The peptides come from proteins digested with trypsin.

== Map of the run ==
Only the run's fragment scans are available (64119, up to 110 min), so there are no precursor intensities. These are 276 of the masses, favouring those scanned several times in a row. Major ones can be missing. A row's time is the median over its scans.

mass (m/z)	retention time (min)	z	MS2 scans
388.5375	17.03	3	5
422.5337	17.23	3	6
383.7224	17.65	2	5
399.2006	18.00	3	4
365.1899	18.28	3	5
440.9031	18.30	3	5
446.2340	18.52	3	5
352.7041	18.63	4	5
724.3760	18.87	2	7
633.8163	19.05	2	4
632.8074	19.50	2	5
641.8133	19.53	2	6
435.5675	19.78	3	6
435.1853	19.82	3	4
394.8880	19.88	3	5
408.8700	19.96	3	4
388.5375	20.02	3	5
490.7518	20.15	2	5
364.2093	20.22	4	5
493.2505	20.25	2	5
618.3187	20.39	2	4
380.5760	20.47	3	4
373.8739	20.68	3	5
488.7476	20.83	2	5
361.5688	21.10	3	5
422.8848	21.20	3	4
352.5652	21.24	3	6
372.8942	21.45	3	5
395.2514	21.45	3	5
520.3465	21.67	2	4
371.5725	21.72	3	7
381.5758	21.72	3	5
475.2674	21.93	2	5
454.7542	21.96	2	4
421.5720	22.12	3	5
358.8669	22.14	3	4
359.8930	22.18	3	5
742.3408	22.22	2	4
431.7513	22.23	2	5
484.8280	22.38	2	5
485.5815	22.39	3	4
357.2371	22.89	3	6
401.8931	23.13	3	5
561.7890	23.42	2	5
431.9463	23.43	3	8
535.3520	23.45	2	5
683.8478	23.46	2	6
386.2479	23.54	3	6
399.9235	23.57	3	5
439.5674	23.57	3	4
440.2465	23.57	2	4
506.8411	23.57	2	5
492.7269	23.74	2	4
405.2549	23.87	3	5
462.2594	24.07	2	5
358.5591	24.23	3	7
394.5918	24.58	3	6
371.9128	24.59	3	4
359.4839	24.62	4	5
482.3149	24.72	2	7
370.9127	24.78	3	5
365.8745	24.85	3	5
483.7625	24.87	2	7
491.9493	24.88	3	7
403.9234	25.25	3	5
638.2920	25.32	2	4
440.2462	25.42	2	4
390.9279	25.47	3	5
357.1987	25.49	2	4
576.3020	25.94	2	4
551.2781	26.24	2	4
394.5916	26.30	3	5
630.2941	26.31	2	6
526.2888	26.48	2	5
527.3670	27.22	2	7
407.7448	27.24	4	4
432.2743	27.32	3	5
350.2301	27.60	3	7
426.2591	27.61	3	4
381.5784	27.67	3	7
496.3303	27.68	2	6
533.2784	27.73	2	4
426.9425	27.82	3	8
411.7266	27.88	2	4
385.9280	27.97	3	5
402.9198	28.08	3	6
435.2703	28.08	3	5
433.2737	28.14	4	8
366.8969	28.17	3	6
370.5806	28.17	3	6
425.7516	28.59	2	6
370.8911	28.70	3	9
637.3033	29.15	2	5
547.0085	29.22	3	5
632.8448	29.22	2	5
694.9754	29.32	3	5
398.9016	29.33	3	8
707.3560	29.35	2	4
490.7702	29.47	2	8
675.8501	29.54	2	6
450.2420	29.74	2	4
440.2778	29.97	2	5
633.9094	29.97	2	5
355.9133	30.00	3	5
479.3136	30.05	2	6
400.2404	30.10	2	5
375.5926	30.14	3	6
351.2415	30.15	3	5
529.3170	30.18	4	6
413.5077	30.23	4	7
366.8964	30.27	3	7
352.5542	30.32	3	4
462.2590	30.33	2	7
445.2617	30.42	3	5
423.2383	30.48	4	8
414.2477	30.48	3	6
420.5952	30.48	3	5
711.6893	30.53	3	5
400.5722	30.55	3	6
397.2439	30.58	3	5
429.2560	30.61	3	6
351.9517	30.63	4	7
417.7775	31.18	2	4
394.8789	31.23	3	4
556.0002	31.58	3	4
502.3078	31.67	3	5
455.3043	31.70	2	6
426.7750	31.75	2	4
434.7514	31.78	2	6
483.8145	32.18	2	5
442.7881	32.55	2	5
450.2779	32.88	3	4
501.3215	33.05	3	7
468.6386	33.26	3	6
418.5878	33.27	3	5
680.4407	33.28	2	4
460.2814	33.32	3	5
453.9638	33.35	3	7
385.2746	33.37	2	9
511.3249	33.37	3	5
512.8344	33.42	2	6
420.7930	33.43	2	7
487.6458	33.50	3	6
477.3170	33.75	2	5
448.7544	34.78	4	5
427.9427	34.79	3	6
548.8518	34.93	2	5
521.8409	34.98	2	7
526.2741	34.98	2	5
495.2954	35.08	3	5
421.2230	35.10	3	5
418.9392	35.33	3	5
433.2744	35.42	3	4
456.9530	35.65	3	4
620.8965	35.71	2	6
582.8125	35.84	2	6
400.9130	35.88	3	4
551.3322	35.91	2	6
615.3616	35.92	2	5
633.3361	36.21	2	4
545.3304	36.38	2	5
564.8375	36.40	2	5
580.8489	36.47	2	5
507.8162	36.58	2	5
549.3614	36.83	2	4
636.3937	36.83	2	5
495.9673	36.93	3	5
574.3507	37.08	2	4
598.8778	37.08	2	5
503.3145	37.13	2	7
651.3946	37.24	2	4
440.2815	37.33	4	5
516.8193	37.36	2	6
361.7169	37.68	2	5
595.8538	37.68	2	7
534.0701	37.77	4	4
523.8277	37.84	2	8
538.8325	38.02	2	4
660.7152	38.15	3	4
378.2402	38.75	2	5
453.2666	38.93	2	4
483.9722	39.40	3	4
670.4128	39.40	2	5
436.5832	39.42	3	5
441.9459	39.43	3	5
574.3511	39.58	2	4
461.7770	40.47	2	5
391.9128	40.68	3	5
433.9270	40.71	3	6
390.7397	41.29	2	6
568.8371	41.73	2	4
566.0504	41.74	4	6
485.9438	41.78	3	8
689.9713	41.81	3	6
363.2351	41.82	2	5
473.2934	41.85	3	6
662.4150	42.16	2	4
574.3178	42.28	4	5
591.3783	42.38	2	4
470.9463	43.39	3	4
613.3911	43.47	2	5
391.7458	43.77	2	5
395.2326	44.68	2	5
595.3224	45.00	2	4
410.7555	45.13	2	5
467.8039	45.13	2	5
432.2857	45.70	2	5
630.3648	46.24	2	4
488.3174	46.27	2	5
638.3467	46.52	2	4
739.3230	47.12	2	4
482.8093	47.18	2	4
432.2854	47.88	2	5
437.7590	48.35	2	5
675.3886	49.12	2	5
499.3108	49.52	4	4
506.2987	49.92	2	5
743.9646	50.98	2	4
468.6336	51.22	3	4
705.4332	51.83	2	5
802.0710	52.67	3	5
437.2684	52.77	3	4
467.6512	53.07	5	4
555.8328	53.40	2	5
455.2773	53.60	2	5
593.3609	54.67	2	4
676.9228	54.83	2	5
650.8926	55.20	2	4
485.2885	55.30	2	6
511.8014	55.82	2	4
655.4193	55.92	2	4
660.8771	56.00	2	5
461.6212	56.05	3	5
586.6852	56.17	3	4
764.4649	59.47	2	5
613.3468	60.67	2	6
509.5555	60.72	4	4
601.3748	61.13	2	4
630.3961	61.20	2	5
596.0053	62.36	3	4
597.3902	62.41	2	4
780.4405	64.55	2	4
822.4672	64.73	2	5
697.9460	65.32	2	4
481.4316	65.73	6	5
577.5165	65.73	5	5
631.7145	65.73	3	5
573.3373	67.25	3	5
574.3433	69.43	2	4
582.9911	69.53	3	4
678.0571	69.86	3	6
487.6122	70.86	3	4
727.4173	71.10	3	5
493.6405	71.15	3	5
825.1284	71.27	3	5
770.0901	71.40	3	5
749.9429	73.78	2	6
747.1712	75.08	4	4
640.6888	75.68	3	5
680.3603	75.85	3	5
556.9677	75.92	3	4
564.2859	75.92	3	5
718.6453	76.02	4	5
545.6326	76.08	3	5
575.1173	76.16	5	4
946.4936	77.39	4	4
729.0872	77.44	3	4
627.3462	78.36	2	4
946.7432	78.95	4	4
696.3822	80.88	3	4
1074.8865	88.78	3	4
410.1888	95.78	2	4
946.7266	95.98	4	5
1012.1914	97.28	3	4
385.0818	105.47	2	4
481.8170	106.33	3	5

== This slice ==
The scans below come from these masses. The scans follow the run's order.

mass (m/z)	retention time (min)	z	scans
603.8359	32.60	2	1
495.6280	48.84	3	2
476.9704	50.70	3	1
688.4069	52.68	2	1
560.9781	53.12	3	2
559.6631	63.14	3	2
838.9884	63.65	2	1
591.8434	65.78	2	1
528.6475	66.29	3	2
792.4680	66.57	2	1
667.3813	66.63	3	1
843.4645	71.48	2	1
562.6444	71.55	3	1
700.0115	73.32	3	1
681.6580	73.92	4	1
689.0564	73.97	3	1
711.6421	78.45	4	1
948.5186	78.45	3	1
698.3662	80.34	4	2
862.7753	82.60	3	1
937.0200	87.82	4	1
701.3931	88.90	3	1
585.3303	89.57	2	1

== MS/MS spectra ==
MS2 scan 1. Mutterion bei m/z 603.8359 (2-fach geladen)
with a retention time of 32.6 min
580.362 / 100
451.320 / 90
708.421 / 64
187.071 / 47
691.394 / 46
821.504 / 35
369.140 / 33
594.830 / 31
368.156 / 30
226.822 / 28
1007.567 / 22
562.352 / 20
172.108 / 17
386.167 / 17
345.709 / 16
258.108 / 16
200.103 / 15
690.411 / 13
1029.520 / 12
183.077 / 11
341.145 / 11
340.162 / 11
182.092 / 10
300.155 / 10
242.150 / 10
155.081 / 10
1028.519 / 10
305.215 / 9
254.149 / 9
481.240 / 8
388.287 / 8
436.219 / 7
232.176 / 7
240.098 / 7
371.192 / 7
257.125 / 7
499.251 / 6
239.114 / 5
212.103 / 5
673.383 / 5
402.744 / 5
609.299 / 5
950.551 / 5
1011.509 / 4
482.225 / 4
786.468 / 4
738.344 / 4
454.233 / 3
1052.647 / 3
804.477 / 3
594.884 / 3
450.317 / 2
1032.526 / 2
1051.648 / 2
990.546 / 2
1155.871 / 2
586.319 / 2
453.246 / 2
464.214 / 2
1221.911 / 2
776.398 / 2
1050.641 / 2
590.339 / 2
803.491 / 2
Likeliest peptide: QAGELQEK(+304.21) (confident, 99%)
Identified fragments: 172.108 = a(2), 182.092 = b(2)-18, 183.077 = b(2)-17, 187.071 = GE internal, 200.103 = b(2), 239.114 = b(3)-18, 240.098 = b(3)-17, 242.150 = LQ internal, 257.125 = b(3), 258.108 = QE internal, 300.155 = GEL internal, 305.215 = whole tag, 368.156 = b(4)-18, 369.140 = b(4)-17, 371.192 = ELQ internal, 386.167 = b(4), 402.744 = y(4)-17(2+), 451.320 = y(1), 481.240 = b(5)-18, 482.225 = b(5)-17, 499.251 = b(5), 562.352 = y(2)-18, 580.362 = y(2), 594.830 = precursor-18(2+), 609.299 = b(6)-18, 690.411 = y(3)-18, 691.394 = y(3)-17, 708.421 = y(3), 738.344 = b(7)-18, 803.491 = y(4)-18, 804.477 = y(4)-17, 821.504 = y(4), 950.551 = y(5), 990.546 = y(6)-17, 1007.567 = y(6)

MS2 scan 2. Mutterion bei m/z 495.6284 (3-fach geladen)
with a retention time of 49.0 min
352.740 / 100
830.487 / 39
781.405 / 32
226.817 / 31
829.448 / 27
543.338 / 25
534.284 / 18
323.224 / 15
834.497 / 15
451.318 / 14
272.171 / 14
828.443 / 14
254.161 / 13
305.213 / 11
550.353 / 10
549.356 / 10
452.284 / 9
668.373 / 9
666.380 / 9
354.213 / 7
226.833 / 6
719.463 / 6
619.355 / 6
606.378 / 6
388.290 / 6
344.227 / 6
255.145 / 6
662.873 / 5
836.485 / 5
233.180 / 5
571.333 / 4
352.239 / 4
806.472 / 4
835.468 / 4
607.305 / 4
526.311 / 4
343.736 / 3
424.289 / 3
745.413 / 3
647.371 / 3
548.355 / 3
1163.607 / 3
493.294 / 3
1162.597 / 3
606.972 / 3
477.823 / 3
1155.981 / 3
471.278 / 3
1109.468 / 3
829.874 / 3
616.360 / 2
Likeliest peptide: (+304.21)-FVDDPRK(+304.21) (leaning, 70%)
Identified fragments: 305.213 = whole tag, 344.227 = y(3)-17(2+), 352.740 = y(3)(2+), 424.289 = a(1), 451.318 = y(1), 452.284 = b(1), 666.380 = b(3), 781.405 = b(4)

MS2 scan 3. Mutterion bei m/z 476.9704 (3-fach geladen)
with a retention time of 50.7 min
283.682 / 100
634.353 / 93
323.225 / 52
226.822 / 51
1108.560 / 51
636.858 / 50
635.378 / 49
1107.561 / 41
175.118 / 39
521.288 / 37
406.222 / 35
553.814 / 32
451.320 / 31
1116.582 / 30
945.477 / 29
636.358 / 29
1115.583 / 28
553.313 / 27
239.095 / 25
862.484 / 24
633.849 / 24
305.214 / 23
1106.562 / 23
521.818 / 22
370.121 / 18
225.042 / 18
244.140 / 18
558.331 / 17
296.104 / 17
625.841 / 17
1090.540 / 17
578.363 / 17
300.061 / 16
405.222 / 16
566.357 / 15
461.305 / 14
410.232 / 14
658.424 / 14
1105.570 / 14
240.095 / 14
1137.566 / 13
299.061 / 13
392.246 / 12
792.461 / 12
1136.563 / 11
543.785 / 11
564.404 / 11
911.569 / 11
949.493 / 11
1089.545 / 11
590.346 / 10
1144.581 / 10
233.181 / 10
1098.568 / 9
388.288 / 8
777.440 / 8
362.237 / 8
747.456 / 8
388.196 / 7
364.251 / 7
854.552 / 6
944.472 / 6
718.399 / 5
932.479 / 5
Likeliest peptide: (+304.21)-GRGPVATVLVR (fairly confident, 90%)
Identified fragments: 175.118 = y(1), 305.214 = whole tag, 362.237 = b(1), 521.818 = b(8)(2+), 558.331 = b(3)-17, 578.363 = b(9)(2+), 658.424 = y(6), 854.552 = y(8), 911.569 = y(9)

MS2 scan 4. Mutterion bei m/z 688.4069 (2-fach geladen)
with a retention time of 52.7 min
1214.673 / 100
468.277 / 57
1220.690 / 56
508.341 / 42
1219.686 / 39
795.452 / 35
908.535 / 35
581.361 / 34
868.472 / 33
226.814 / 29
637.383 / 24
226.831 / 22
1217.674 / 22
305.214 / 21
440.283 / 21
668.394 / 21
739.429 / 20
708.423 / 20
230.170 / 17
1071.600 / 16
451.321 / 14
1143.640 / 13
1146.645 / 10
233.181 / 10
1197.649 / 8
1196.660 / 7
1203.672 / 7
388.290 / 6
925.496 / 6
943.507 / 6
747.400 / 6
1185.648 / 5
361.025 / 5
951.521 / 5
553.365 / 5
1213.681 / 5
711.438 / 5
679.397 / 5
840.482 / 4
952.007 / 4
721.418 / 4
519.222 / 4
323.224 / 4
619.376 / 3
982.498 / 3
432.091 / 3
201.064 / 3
Likeliest peptide: (+304.21)-YLSAEGK(+304.21) (confident, 99%)
Identified fragments: 305.214 = whole tag, 440.283 = a(1), 451.321 = y(1), 468.277 = b(1), 508.341 = y(2), 553.365 = a(2), 581.361 = b(2), 619.376 = y(3)-18, 637.383 = y(3), 668.394 = b(3), 679.397 = precursor-18(2+), 708.423 = y(4), 711.438 = a(4), 721.418 = b(4)-18, 739.429 = b(4), 795.452 = y(5), 840.482 = a(5), 868.472 = b(5), 908.535 = y(6), 925.496 = b(6)

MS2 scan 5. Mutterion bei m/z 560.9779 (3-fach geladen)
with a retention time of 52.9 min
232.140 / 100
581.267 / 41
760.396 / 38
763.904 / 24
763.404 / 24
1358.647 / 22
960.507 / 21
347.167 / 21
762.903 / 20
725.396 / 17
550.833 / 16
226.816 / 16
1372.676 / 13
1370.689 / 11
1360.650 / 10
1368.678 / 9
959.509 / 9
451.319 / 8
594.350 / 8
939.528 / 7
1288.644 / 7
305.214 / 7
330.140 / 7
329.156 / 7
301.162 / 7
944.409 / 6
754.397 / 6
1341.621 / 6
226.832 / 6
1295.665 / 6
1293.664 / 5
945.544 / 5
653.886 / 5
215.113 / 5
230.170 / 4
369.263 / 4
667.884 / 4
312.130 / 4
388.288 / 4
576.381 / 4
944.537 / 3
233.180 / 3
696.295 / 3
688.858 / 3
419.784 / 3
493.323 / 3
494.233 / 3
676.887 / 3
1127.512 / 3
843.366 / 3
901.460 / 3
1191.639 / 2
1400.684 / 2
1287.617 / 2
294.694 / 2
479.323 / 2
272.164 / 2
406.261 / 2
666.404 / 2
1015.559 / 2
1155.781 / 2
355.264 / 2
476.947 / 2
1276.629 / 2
Likeliest peptide: (+304.21)-K(+304.21)TFDSFN(+0.98)GR (confident, 99%)
Identified fragments: 215.113 = y(2)-17, 232.140 = y(2), 305.214 = whole tag, 329.156 = y(3)-18, 330.140 = y(3)-17, 347.167 = y(3), 369.263 = b(1)(2+), 419.784 = b(2)(2+), 493.323 = b(3)(2+), 494.233 = y(4), 550.833 = b(4)(2+), 581.267 = y(5), 594.350 = b(5)(2+), 667.884 = b(6)(2+), 696.295 = y(6), 725.396 = b(7)(2+), 843.366 = y(7), 944.409 = y(8)

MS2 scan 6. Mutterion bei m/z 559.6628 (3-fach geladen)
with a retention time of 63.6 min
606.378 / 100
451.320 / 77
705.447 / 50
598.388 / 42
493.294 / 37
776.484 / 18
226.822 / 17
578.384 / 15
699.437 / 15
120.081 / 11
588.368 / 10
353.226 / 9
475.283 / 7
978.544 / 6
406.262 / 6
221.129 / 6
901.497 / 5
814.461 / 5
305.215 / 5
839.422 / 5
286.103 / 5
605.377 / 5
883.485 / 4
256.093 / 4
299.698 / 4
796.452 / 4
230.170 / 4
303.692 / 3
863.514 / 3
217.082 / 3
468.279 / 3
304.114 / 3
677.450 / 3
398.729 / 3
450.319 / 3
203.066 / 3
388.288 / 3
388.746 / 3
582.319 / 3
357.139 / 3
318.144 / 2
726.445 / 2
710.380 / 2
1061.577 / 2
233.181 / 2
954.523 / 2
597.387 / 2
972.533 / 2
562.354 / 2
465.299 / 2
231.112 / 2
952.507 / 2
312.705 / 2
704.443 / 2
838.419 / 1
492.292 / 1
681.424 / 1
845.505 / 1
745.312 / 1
Likeliest peptide: (+304.21)-TSIVASDTFK(+304.21) (confident, 99%)
Identified fragments: 120.081 = immonium F, 203.066 = SD internal, 217.082 = DT internal, 286.103 = SDT-18 internal, 299.698 = y(2)(2+), 304.114 = SDT internal, 305.215 = whole tag, 398.729 = y(4)-18(2+), 406.262 = b(1), 451.320 = y(1), 465.299 = a(2), 475.283 = b(2)-18, 493.294 = b(2), 578.384 = a(3), 588.368 = b(3)-18, 598.388 = y(2), 606.378 = b(3), 677.450 = a(4), 681.424 = y(3)-18, 699.437 = y(3), 705.447 = b(4), 776.484 = b(5), 796.452 = y(4)-18, 814.461 = y(4), 845.505 = b(6)-18, 863.514 = b(6), 883.485 = y(5)-18, 901.497 = y(5), 954.523 = y(6)-18, 972.533 = y(6), 978.544 = b(7), 1061.577 = b(8)-18
Probably mixed in: (+304.21)-YNQELFQK(+304.21), 3+, precursor 559.99. Ions: 582.319 = b(2), 710.380 = b(3), 726.445 = y(3), 839.422 = b(4), 952.507 = b(5)

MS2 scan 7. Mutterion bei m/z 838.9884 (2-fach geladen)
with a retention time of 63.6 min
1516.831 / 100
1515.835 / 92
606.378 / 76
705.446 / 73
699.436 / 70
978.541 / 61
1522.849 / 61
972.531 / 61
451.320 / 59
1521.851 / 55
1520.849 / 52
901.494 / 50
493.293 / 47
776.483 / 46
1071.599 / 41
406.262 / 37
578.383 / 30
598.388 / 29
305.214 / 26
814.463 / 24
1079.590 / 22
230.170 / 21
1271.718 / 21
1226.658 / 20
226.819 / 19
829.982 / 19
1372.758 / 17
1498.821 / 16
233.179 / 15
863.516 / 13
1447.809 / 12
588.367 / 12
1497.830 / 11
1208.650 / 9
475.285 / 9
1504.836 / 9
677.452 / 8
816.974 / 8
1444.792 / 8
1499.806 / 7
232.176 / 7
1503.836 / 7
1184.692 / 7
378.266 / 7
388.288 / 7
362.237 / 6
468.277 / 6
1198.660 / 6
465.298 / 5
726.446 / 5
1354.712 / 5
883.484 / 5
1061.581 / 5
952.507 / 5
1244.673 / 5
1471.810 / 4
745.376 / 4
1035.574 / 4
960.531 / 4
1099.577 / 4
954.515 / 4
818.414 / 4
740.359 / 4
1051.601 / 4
The same neutral mass as scan 6, in a different charge state and at about the same time. The peaks in common include scan 6's b(6), b(7), y(1), y(2), y(3), y(4), y(5) and y(6).
Likeliest peptide: (+304.21)-TSIVASDTFK(+304.21) (confident, 99%)
Identified fragments: 305.214 = whole tag, 378.266 = a(1), 406.262 = b(1), 451.320 = y(1), 465.298 = a(2), 475.285 = b(2)-18, 493.293 = b(2), 578.383 = a(3), 588.367 = b(3)-18, 598.388 = y(2), 606.378 = b(3), 677.452 = a(4), 699.436 = y(3), 705.446 = b(4), 776.483 = b(5), 814.463 = y(4), 829.982 = precursor-18(2+), 863.516 = b(6), 883.484 = y(5)-18, 901.494 = y(5), 954.515 = y(6)-18, 960.531 = b(7)-18, 972.531 = y(6), 978.541 = b(7), 1051.601 = a(8), 1061.581 = b(8)-18, 1071.599 = y(7), 1079.590 = b(8), 1184.692 = y(8), 1198.660 = a(9), 1208.650 = b(9)-18, 1226.658 = b(9), 1271.718 = y(9)

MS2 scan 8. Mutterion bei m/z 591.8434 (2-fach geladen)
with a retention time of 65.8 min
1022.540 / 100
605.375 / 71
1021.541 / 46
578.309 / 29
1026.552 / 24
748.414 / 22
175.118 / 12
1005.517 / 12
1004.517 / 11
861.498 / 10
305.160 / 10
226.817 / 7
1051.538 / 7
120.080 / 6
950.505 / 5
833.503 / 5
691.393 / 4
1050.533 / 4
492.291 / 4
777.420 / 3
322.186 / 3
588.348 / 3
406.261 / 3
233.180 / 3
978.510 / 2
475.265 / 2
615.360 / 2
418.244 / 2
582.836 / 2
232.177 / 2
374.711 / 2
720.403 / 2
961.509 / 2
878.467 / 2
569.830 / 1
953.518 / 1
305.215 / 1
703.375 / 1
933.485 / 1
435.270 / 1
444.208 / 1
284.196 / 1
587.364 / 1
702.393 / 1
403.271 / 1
Likeliest peptide: (+304.21)-TGDIGLFR (confident, 99%)
Identified fragments: 120.080 = immonium F, 175.118 = y(1), 284.196 = IGL internal, 305.160 = y(2)-17, 305.215 = whole tag, 322.186 = y(2), 406.261 = b(1), 418.244 = y(3)-17, 435.270 = y(3), 475.265 = y(4)-17, 492.291 = y(4), 578.309 = b(3), 582.836 = precursor-18(2+), 588.348 = y(5)-17, 605.375 = y(5), 691.393 = b(4), 702.393 = y(6)-18, 703.375 = y(6)-17, 720.403 = y(6), 748.414 = b(5), 777.420 = y(7), 833.503 = a(6), 861.498 = b(6)

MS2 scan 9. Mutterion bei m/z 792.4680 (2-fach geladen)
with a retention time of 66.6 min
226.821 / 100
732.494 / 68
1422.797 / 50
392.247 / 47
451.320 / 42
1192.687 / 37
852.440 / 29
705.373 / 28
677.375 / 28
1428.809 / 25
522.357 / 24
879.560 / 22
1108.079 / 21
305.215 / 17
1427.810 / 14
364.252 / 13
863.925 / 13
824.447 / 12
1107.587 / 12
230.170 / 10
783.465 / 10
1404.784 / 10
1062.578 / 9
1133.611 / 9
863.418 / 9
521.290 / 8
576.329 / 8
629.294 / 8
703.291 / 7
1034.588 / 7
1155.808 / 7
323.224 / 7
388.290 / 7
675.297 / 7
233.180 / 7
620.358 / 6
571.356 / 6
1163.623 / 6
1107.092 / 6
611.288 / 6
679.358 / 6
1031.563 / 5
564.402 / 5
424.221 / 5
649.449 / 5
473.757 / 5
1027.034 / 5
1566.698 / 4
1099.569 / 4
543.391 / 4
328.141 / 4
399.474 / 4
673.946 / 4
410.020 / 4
Likeliest peptide: (+304.21)-SPSEFPLAK(+304.21) (confident, 99%)
Identified fragments: 305.215 = whole tag, 364.252 = a(1), 392.247 = b(1), 451.320 = y(1), 522.357 = y(2), 576.329 = b(3), 677.375 = a(4), 705.373 = b(4), 732.494 = y(4), 783.465 = precursor-18(2+), 824.447 = a(5), 852.440 = b(5), 879.560 = y(5), 1034.588 = a(7), 1062.578 = b(7), 1133.611 = b(8), 1192.687 = y(8)

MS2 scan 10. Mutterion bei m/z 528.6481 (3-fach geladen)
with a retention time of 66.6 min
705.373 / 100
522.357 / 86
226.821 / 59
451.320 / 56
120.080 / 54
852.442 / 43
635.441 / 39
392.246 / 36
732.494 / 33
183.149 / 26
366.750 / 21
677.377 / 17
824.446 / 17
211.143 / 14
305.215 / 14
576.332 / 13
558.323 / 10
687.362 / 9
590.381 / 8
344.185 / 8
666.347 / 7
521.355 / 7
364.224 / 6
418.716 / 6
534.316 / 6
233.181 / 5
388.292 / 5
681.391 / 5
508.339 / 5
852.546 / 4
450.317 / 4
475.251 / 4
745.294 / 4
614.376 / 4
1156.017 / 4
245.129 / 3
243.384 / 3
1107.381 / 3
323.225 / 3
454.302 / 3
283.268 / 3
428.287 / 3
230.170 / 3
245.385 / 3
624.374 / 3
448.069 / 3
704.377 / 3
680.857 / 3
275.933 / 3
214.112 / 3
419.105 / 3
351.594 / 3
Same neutral mass as scan 9, at another charge and at about the same time. Shared peaks include scan 9's b(1), b(3), b(4), b(5), y(1), y(2) and y(4).
Likeliest peptide: (+304.21)-SPSEFPLAK(+304.21) (confident, 99%)
Identified fragments: 120.080 = immonium F, 183.149 = PL-28 internal, 211.143 = PL internal, 245.129 = FP internal, 305.215 = whole tag, 366.750 = y(4)(2+), 392.246 = b(1), 451.320 = y(1), 522.357 = y(2), 558.323 = b(3)-18, 576.332 = b(3), 635.441 = y(3), 677.377 = a(4), 687.362 = b(4)-18, 705.373 = b(4), 732.494 = y(4), 824.446 = a(5), 852.442 = b(5)

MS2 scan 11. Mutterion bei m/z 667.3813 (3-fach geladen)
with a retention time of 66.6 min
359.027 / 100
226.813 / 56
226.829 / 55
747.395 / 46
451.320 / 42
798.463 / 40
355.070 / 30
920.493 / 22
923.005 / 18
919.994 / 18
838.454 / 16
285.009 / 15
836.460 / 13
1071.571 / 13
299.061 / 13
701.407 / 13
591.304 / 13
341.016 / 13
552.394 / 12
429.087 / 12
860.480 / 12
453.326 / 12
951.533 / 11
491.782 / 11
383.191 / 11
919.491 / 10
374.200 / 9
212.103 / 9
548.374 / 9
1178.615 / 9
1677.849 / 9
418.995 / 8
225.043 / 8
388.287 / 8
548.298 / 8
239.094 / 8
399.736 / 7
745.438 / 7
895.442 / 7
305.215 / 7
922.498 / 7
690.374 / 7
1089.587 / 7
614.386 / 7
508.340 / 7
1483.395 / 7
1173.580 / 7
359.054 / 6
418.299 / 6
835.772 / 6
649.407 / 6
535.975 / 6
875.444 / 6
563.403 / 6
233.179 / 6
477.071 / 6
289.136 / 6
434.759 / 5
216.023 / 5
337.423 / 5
Likeliest peptide: (+304.21)-N(+0.98)GNVGIGATIPSYK(+304.21) (fairly confident, 85%) or (+304.21)-NGN(+0.98)VGIGATIPSYK(+304.21) (doubtful, 10%)
The doubt is over which residue is modified.
Identified fragments (first sequence): 305.215 = whole tag, 399.736 = y(4)(2+), 451.320 = y(1), 591.304 = b(3), 614.386 = y(2), 690.374 = b(4), 701.407 = y(3), 747.395 = b(5), 798.463 = y(4), 860.480 = b(6), 1071.571 = b(9)-18, 1089.587 = b(9)

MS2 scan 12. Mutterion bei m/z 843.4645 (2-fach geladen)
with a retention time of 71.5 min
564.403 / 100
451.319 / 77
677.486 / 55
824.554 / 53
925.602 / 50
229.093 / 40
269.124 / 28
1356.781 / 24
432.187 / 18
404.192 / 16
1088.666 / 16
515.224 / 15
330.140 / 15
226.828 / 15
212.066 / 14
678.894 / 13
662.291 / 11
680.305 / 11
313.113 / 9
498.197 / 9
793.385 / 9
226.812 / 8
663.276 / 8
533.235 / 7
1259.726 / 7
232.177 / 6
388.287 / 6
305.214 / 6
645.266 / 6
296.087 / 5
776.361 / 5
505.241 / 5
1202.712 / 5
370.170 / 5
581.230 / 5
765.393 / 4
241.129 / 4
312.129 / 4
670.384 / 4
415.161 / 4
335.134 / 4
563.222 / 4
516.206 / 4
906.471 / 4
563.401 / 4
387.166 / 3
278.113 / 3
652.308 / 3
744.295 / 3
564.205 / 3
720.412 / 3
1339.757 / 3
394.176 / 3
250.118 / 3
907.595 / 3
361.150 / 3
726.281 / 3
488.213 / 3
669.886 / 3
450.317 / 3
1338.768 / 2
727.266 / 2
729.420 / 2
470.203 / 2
Likeliest peptide: NNTPGNYTFILK(+304.21) (confident, 99%)
Identified fragments: 212.066 = b(2)-17, 229.093 = b(2), 250.118 = NY-28 internal, 269.124 = PGN internal, 278.113 = NY internal, 305.214 = whole tag, 312.129 = b(3)-18, 313.113 = b(3)-17, 330.140 = b(3), 335.134 = GNY internal, 370.170 = NTPG internal, 432.187 = PGNY internal, 451.319 = y(1), 533.235 = PGNYT internal, 564.403 = y(2), 581.230 = b(6)-17, 669.886 = y(9)-18(2+), 670.384 = y(9)-17(2+), 677.486 = y(3), 678.894 = y(9)(2+), 680.305 = PGNYTF internal, 720.412 = y(10)-18(2+), 729.420 = y(10)(2+), 744.295 = b(7)-17, 824.554 = y(4), 907.595 = y(5)-18, 925.602 = y(5), 1088.666 = y(6), 1202.712 = y(7), 1259.726 = y(8), 1338.768 = y(9)-18, 1339.757 = y(9)-17, 1356.781 = y(9)

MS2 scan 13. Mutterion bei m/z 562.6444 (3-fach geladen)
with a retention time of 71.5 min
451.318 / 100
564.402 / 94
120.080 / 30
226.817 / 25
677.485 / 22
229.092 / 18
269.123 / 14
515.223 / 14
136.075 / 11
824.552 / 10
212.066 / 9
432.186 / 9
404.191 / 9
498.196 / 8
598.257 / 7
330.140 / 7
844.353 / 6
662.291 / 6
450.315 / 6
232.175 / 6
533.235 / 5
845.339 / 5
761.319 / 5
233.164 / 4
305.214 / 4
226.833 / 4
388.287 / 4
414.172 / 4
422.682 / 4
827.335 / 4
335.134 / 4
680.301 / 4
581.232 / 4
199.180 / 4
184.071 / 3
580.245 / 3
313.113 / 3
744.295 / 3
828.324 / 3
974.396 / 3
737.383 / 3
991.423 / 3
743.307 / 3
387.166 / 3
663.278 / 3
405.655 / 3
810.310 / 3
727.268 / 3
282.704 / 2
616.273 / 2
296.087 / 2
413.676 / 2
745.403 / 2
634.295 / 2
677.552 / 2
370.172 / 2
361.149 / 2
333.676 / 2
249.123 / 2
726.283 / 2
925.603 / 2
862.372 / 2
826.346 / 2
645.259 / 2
Same neutral mass as scan 12, at another charge and at about the same time. Recurring here: scan 12's b(2), b(3), y(1), y(2), y(3), y(4) and y(5).
Likeliest peptide: NNTPGNYTFILK(+304.21) (confident, 99%)
Identified fragments: 120.080 = immonium F, 136.075 = immonium Y, 212.066 = b(2)-17, 229.092 = b(2), 249.123 = TF internal, 269.123 = PGN internal, 282.704 = y(2)(2+), 305.214 = whole tag, 313.113 = b(3)-17, 330.140 = b(3), 335.134 = GNY internal, 370.172 = NTPG internal, 432.186 = PGNY internal, 451.318 = y(1), 533.235 = PGNYT internal, 564.402 = y(2), 580.245 = b(6)-18, 581.232 = b(6)-17, 598.257 = b(6), 677.485 = y(3), 680.301 = PGNYTF internal, 743.307 = b(7)-18, 744.295 = b(7)-17, 761.319 = b(7), 824.552 = y(4), 844.353 = b(8)-18, 845.339 = b(8)-17, 862.372 = b(8), 925.603 = y(5), 991.423 = b(9)-18

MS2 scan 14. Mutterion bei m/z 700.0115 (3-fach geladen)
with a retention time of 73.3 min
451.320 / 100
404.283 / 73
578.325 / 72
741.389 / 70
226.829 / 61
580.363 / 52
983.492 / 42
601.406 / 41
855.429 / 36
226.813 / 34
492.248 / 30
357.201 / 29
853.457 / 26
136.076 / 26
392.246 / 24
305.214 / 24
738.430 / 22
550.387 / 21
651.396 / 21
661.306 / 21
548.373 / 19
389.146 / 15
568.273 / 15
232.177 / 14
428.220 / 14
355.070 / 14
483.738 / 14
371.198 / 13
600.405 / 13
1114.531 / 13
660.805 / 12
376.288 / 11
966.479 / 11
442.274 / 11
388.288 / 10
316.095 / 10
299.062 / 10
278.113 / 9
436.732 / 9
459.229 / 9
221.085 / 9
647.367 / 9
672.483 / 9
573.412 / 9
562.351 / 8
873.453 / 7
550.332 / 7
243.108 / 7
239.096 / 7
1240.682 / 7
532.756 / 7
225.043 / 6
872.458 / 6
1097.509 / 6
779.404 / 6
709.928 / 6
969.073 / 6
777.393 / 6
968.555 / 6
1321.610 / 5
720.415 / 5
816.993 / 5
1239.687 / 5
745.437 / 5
Likeliest peptide: (+304.21)-SWYNQMMDSAEK(+304.21) (confident, 99%)
Identified fragments: 136.076 = immonium Y, 243.108 = NQ internal, 278.113 = YN internal, 305.214 = whole tag, 392.246 = b(1), 451.320 = y(1), 550.332 = a(2), 562.351 = y(2)-18, 578.325 = b(2), 580.363 = y(2), 651.396 = y(3), 720.415 = y(4)-18, 738.430 = y(4), 741.389 = b(3), 853.457 = y(5), 855.429 = b(4), 983.492 = b(5), 1097.509 = b(6)-17, 1114.531 = b(6)

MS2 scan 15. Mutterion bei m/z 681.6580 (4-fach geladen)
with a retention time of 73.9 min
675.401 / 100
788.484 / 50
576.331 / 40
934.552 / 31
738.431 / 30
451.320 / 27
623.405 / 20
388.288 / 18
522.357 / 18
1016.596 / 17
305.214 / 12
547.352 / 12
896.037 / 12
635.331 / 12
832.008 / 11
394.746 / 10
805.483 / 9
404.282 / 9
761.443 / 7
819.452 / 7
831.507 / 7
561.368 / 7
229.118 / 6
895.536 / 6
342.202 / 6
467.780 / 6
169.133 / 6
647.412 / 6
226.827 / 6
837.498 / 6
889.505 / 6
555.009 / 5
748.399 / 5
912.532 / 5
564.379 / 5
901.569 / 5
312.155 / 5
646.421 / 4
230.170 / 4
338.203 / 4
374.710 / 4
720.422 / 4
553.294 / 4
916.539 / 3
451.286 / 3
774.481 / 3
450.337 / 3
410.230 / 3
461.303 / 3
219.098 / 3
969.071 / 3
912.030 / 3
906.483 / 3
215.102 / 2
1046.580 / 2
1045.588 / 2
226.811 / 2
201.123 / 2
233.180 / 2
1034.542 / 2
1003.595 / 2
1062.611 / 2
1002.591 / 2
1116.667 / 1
Likeliest peptide: (+304.21)-VGDVILDVNK(+304.21)QPVDTAK(+304.21) (confident, 99%)
Identified fragments: 201.123 = LD-28 internal, 215.102 = DV internal, 229.118 = LD internal, 305.214 = whole tag, 312.155 = PVD internal, 342.202 = ILD internal, 404.282 = b(1), 451.320 = y(1), 461.303 = b(2), 467.780 = y(6)(2+), 522.357 = y(2), 547.352 = NK(+304.21) internal, 561.368 = K(+304.21)Q internal, 576.331 = b(3), 623.405 = y(3), 646.421 = VNK(+304.21) internal, 675.401 = b(4), 720.422 = y(4)-18, 738.431 = y(4), 761.443 = DVNK(+304.21) internal, 774.481 = VNK(+304.21)Q internal, 788.484 = b(5), 831.507 = b(10)(2+), 832.008 = b(10)(2+) iso1, 837.498 = y(5), 895.536 = b(11)(2+), 896.037 = b(11)(2+) iso1, 901.569 = b(6), 912.030 = y(11)(2+), 912.532 = y(11)(2+) iso1, 916.539 = y(6)-18, 934.552 = y(6), 1016.596 = b(7), 1045.588 = y(7)-17, 1062.611 = y(7)
Probably mixed in: (+304.21)-SQDLASQAEESFVEAE, 3+, precursor 681.99. Ions: 219.098 = y(2), 635.331 = b(3), 819.452 = b(5), 906.483 = b(6), 1034.542 = b(7)

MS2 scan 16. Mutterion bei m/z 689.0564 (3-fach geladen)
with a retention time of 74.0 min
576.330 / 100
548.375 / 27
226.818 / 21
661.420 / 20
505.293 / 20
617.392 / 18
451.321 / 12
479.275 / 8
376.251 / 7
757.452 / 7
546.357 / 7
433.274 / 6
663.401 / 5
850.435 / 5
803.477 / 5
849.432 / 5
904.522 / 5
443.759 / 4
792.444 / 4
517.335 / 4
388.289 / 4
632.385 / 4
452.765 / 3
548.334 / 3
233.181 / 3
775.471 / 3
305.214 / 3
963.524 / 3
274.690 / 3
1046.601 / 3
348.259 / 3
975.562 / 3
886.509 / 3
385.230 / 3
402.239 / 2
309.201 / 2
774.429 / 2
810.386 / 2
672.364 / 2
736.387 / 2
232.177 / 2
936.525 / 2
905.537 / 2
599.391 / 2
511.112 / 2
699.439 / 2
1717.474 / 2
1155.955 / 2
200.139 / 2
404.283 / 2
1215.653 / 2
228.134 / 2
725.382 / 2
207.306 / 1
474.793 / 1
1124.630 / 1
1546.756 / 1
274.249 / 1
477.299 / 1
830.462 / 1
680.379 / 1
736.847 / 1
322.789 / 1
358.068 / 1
Likeliest peptide: (+304.21)-QIAWTAANLEDPK(+304.21) (confident, 99%)
Identified fragments: 274.690 = y(2)(2+), 305.214 = whole tag, 433.274 = b(1), 451.321 = y(1), 546.357 = b(2), 548.375 = y(2), 599.391 = b(3)-18, 617.392 = b(3), 663.401 = y(3), 774.429 = y(4)-18, 792.444 = y(4), 803.477 = b(4), 886.509 = b(5)-18, 904.522 = b(5), 905.537 = y(5), 975.562 = b(6), 1046.601 = b(7)

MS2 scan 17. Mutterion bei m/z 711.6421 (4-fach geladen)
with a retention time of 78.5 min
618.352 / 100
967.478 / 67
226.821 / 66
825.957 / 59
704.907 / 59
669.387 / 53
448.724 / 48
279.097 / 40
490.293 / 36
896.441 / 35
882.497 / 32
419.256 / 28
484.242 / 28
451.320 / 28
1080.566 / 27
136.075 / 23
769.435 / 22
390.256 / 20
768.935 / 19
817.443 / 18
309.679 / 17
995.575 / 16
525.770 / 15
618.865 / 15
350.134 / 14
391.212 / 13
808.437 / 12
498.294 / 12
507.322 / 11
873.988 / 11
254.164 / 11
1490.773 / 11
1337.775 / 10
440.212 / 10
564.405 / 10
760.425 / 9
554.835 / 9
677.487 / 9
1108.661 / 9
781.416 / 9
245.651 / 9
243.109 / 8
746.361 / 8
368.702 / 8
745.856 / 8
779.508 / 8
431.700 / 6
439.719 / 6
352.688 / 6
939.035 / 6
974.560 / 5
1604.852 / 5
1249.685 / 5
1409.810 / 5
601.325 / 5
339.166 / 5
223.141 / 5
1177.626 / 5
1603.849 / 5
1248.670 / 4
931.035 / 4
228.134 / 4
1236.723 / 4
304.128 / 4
Likeliest peptide: (+304.21)-NAQYDALLNQATQITDATK(+304.21)R (confident, 99%)
Identified fragments: 136.075 = immonium Y, 228.134 = LN internal, 243.109 = NQ internal, 279.097 = YD internal, 350.134 = YDA internal, 390.256 = y(4)(2+), 419.256 = b(1), 490.293 = b(2), 498.294 = y(6)(2+), 554.835 = y(7)(2+), 601.325 = b(3)-17, 618.352 = b(3), 618.865 = y(8)(2+), 669.387 = y(9)(2+), 704.907 = y(10)(2+), 760.425 = y(11)-17(2+), 768.935 = y(11)(2+), 769.435 = y(11)(2+) iso1, 779.508 = y(4), 781.416 = b(4), 817.443 = y(12)-17(2+), 825.957 = y(12)(2+), 873.988 = y(13)-17(2+), 882.497 = y(13)(2+), 896.441 = b(5), 939.035 = y(14)(2+), 967.478 = b(6), 974.560 = y(15)(2+), 995.575 = y(6), 1080.566 = b(7), 1108.661 = y(7), 1177.626 = y(18)(2+), 1236.723 = y(8), 1337.775 = y(9)

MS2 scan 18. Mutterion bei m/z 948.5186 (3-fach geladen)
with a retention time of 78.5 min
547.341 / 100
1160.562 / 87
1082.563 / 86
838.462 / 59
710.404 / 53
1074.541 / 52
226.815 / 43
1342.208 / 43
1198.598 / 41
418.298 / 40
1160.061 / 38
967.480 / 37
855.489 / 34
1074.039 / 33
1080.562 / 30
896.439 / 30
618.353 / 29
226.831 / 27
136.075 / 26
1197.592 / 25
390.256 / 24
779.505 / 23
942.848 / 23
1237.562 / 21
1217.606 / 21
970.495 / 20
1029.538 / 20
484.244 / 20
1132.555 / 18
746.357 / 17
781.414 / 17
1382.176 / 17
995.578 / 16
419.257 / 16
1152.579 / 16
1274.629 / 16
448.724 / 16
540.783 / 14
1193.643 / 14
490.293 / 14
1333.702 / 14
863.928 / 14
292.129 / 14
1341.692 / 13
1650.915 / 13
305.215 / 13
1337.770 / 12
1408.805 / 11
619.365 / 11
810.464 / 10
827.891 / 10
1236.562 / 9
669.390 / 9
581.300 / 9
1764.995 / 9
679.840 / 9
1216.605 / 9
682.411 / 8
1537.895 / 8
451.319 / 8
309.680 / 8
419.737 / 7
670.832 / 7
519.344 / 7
Same neutral mass as scan 17, at another charge and at about the same time. Shared peaks include that scan's b(5), b(6), b(7), y(4), y(4)(2+), y(6), y(9) and y(9)(2+).
Likeliest peptide: (+304.21)-NAQYDALLNQATQITDATK(+304.21)R (confident, 99%)
Identified fragments: 136.075 = immonium Y, 305.215 = whole tag, 390.256 = y(4)(2+), 419.257 = b(1), 490.293 = b(2), 618.353 = b(3), 669.390 = y(9)(2+), 779.505 = y(4), 781.414 = b(4), 896.439 = b(5), 942.848 = precursor-17(3+), 967.480 = b(6), 995.578 = y(6), 1080.562 = b(7), 1193.643 = b(8), 1337.770 = y(9), 1408.805 = y(10), 1650.915 = y(12)

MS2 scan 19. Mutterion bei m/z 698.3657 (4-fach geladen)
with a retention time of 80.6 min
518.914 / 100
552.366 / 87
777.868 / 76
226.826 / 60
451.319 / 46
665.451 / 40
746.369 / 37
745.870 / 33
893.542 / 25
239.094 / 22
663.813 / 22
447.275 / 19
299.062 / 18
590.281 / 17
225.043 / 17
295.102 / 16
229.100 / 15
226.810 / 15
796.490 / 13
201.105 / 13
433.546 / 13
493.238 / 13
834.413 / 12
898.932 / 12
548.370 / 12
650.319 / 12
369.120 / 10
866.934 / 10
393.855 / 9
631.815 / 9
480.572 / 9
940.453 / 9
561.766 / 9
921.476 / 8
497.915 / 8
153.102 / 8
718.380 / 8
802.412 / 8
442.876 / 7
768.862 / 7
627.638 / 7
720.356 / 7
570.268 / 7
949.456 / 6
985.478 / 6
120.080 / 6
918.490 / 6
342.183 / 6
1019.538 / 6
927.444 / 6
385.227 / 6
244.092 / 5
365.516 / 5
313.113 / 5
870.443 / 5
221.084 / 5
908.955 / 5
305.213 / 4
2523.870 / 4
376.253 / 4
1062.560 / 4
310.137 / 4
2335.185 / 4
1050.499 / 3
Likeliest peptide: (+304.21)-RFM(+15.99)DDHGFLDIETPMLTK(+304.21) (confident, 99%)
Identified fragments: 120.080 = immonium F, 201.105 = PM-28 internal, 229.100 = PM internal, 305.213 = whole tag, 342.183 = PML internal, 393.855 = b(7)(3+), 442.876 = b(8)(3+), 447.275 = y(5)(2+), 451.319 = y(1), 480.572 = b(9)(3+), 493.238 = b(5)(2+), 518.914 = b(10)(3+), 552.366 = y(2), 561.766 = b(6)(2+), 590.281 = b(7)(2+), 663.813 = b(8)(2+), 665.451 = y(3), 720.356 = b(9)(2+), 768.862 = b(10)-18(2+), 777.868 = b(10)(2+), 796.490 = y(4), 834.413 = b(11)(2+), 870.443 = b(4), 893.542 = y(5), 898.932 = b(12)(2+), 921.476 = b(5)-64, 940.453 = b(13)-18(2+), 949.456 = b(13)(2+), 985.478 = b(5)

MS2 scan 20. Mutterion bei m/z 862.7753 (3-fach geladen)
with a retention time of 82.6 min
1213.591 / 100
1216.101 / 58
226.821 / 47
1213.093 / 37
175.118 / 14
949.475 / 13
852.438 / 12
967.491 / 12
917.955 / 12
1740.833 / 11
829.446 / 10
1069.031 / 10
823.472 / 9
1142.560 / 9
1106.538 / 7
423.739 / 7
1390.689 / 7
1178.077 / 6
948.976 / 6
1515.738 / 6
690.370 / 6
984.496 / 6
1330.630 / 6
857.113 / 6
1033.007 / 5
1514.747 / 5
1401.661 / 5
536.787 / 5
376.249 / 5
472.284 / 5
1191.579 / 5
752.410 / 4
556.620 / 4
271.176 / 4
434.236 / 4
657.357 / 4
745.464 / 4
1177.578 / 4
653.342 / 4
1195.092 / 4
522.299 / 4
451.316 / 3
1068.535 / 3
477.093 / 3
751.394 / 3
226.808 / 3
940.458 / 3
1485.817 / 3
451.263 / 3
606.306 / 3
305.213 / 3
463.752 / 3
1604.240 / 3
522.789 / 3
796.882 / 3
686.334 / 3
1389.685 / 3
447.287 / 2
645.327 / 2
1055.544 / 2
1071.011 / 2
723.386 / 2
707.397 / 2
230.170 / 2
Likeliest peptide: (+304.21)-AANERPELAGMGTTMVMAYIR (confident, 99%)
Identified fragments: 175.118 = y(1), 271.176 = y(2)-17, 305.213 = whole tag, 376.249 = b(1), 423.739 = b(5)(2+), 434.236 = y(3)-17, 447.287 = b(2), 451.263 = y(3), 463.752 = b(6)-17(2+), 522.299 = y(4), 536.787 = b(7)(2+), 653.342 = y(5), 657.357 = b(10)(2+), 690.370 = b(4), 751.394 = b(12)(2+), 752.410 = y(6), 829.446 = b(5)-17, 852.438 = b(14)(2+), 917.955 = b(15)(2+), 940.458 = y(17)-17(2+), 948.976 = y(17)(2+), 949.475 = y(17)(2+) iso1, 967.491 = b(16)(2+), 984.496 = y(8), 1033.007 = b(17)(2+), 1055.544 = b(7)-17, 1068.535 = b(18)(2+), 1142.560 = y(10), 1330.630 = y(12), 1401.661 = y(13), 1514.747 = y(14), 1515.738 = y(14) iso1, 1740.833 = y(16)

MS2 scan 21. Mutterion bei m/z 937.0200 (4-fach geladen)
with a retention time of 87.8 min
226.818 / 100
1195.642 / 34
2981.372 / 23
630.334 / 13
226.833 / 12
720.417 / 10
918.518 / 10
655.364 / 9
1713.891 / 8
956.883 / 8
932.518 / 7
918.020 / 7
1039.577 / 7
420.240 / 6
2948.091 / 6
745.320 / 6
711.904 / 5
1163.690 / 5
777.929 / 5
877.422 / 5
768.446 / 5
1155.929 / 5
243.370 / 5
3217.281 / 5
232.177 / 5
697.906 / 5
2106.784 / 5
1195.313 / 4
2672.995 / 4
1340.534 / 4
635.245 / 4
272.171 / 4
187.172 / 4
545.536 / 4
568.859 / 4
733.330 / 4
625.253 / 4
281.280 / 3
Likeliest peptide: (+304.21)-DNEVDK(+304.21)ILGLEIGADDYITK(+304.21)PFNPR (fairly confident, 90%)
Identified fragments: 272.171 = y(2), 420.240 = b(1), 630.334 = y(5), 655.364 = b(6)(2+), 711.904 = b(7)(2+), 720.417 = y(9)(2+), 768.446 = b(8)(2+), 777.929 = y(10)(2+), 877.422 = b(5), 918.020 = b(11)(2+), 918.518 = b(11)(2+) iso1, 932.518 = precursor-18(4+), 956.883 = y(20)(3+), 1163.690 = y(7)

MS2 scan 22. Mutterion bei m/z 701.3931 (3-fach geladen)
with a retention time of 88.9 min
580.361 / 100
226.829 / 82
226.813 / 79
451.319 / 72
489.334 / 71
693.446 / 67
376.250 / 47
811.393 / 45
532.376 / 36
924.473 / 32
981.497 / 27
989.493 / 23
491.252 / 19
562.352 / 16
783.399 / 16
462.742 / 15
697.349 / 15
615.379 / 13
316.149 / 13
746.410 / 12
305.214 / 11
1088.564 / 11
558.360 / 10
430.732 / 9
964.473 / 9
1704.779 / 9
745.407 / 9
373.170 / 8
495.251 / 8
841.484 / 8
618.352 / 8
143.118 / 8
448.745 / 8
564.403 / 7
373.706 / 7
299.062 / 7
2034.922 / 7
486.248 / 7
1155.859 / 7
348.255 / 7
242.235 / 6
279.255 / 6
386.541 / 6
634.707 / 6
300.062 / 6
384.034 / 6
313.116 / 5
Likeliest peptide: (+304.21)-ALC(+47.98)GNLGISDLLEK(+304.21) (fairly confident, 90%)
Identified fragments: 305.214 = whole tag, 316.149 = ISD internal, 348.255 = a(1), 373.170 = GISD internal, 376.250 = b(1), 451.319 = y(1), 489.334 = b(2), 562.352 = y(2)-18, 580.361 = y(2), 693.446 = y(3), 697.349 = b(4), 783.399 = a(5), 811.393 = b(5), 924.473 = b(6), 964.473 = b(7)-17, 981.497 = b(7)

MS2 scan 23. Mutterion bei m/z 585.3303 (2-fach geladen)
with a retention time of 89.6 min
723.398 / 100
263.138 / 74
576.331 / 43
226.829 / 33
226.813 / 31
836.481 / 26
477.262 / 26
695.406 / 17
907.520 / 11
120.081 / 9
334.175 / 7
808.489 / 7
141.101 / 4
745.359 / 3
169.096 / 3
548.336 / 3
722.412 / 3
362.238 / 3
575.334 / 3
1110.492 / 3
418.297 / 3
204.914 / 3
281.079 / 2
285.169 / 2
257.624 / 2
Likeliest peptide: (+304.21)-GDVFIAPF (confident, 99%)
Identified fragments: 120.081 = immonium F, 141.101 = AP-28 internal, 169.096 = AP internal, 263.138 = y(2), 334.175 = y(3), 362.238 = b(1), 477.262 = b(2), 548.336 = a(3), 576.331 = b(3), 695.406 = a(4), 723.398 = b(4), 808.489 = a(5), 836.481 = b(5), 907.520 = b(6)

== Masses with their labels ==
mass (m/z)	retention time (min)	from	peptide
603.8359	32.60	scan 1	QAGELQEK(+304.21)
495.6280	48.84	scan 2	(+304.21)-FVDDPRK(+304.21) (uncertain)
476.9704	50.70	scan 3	(+304.21)-GRGPVATVLVR
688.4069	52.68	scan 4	(+304.21)-YLSAEGK(+304.21)
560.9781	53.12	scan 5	(+304.21)-K(+304.21)TFDSFN(+0.98)GR
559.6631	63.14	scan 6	(+304.21)-TSIVASDTFK(+304.21)
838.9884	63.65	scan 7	(+304.21)-TSIVASDTFK(+304.21)
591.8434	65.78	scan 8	(+304.21)-TGDIGLFR
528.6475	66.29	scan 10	(+304.21)-SPSEFPLAK(+304.21)
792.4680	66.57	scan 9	(+304.21)-SPSEFPLAK(+304.21)
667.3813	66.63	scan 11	(+304.21)-N(+0.98)GNVGIGATIPSYK(+304.21) (site uncertain)
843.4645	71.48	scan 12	NNTPGNYTFILK(+304.21)
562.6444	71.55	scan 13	NNTPGNYTFILK(+304.21)
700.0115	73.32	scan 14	(+304.21)-SWYNQMMDSAEK(+304.21)
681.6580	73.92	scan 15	(+304.21)-VGDVILDVNK(+304.21)QPVDTAK(+304.21)
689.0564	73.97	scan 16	(+304.21)-QIAWTAANLEDPK(+304.21)
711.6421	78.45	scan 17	(+304.21)-NAQYDALLNQATQITDATK(+304.21)R
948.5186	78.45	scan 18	(+304.21)-NAQYDALLNQATQITDATK(+304.21)R
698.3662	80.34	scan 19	(+304.21)-RFM(+15.99)DDHGFLDIETPMLTK(+304.21)
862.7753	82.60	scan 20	(+304.21)-AANERPELAGMGTTMVMAYIR
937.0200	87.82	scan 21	(+304.21)-DNEVDK(+304.21)ILGLEIGADDYITK(+304.21)PFNPR
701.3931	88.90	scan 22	(+304.21)-ALC(+47.98)GNLGISDLLEK(+304.21)
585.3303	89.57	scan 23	(+304.21)-GDVFIAPF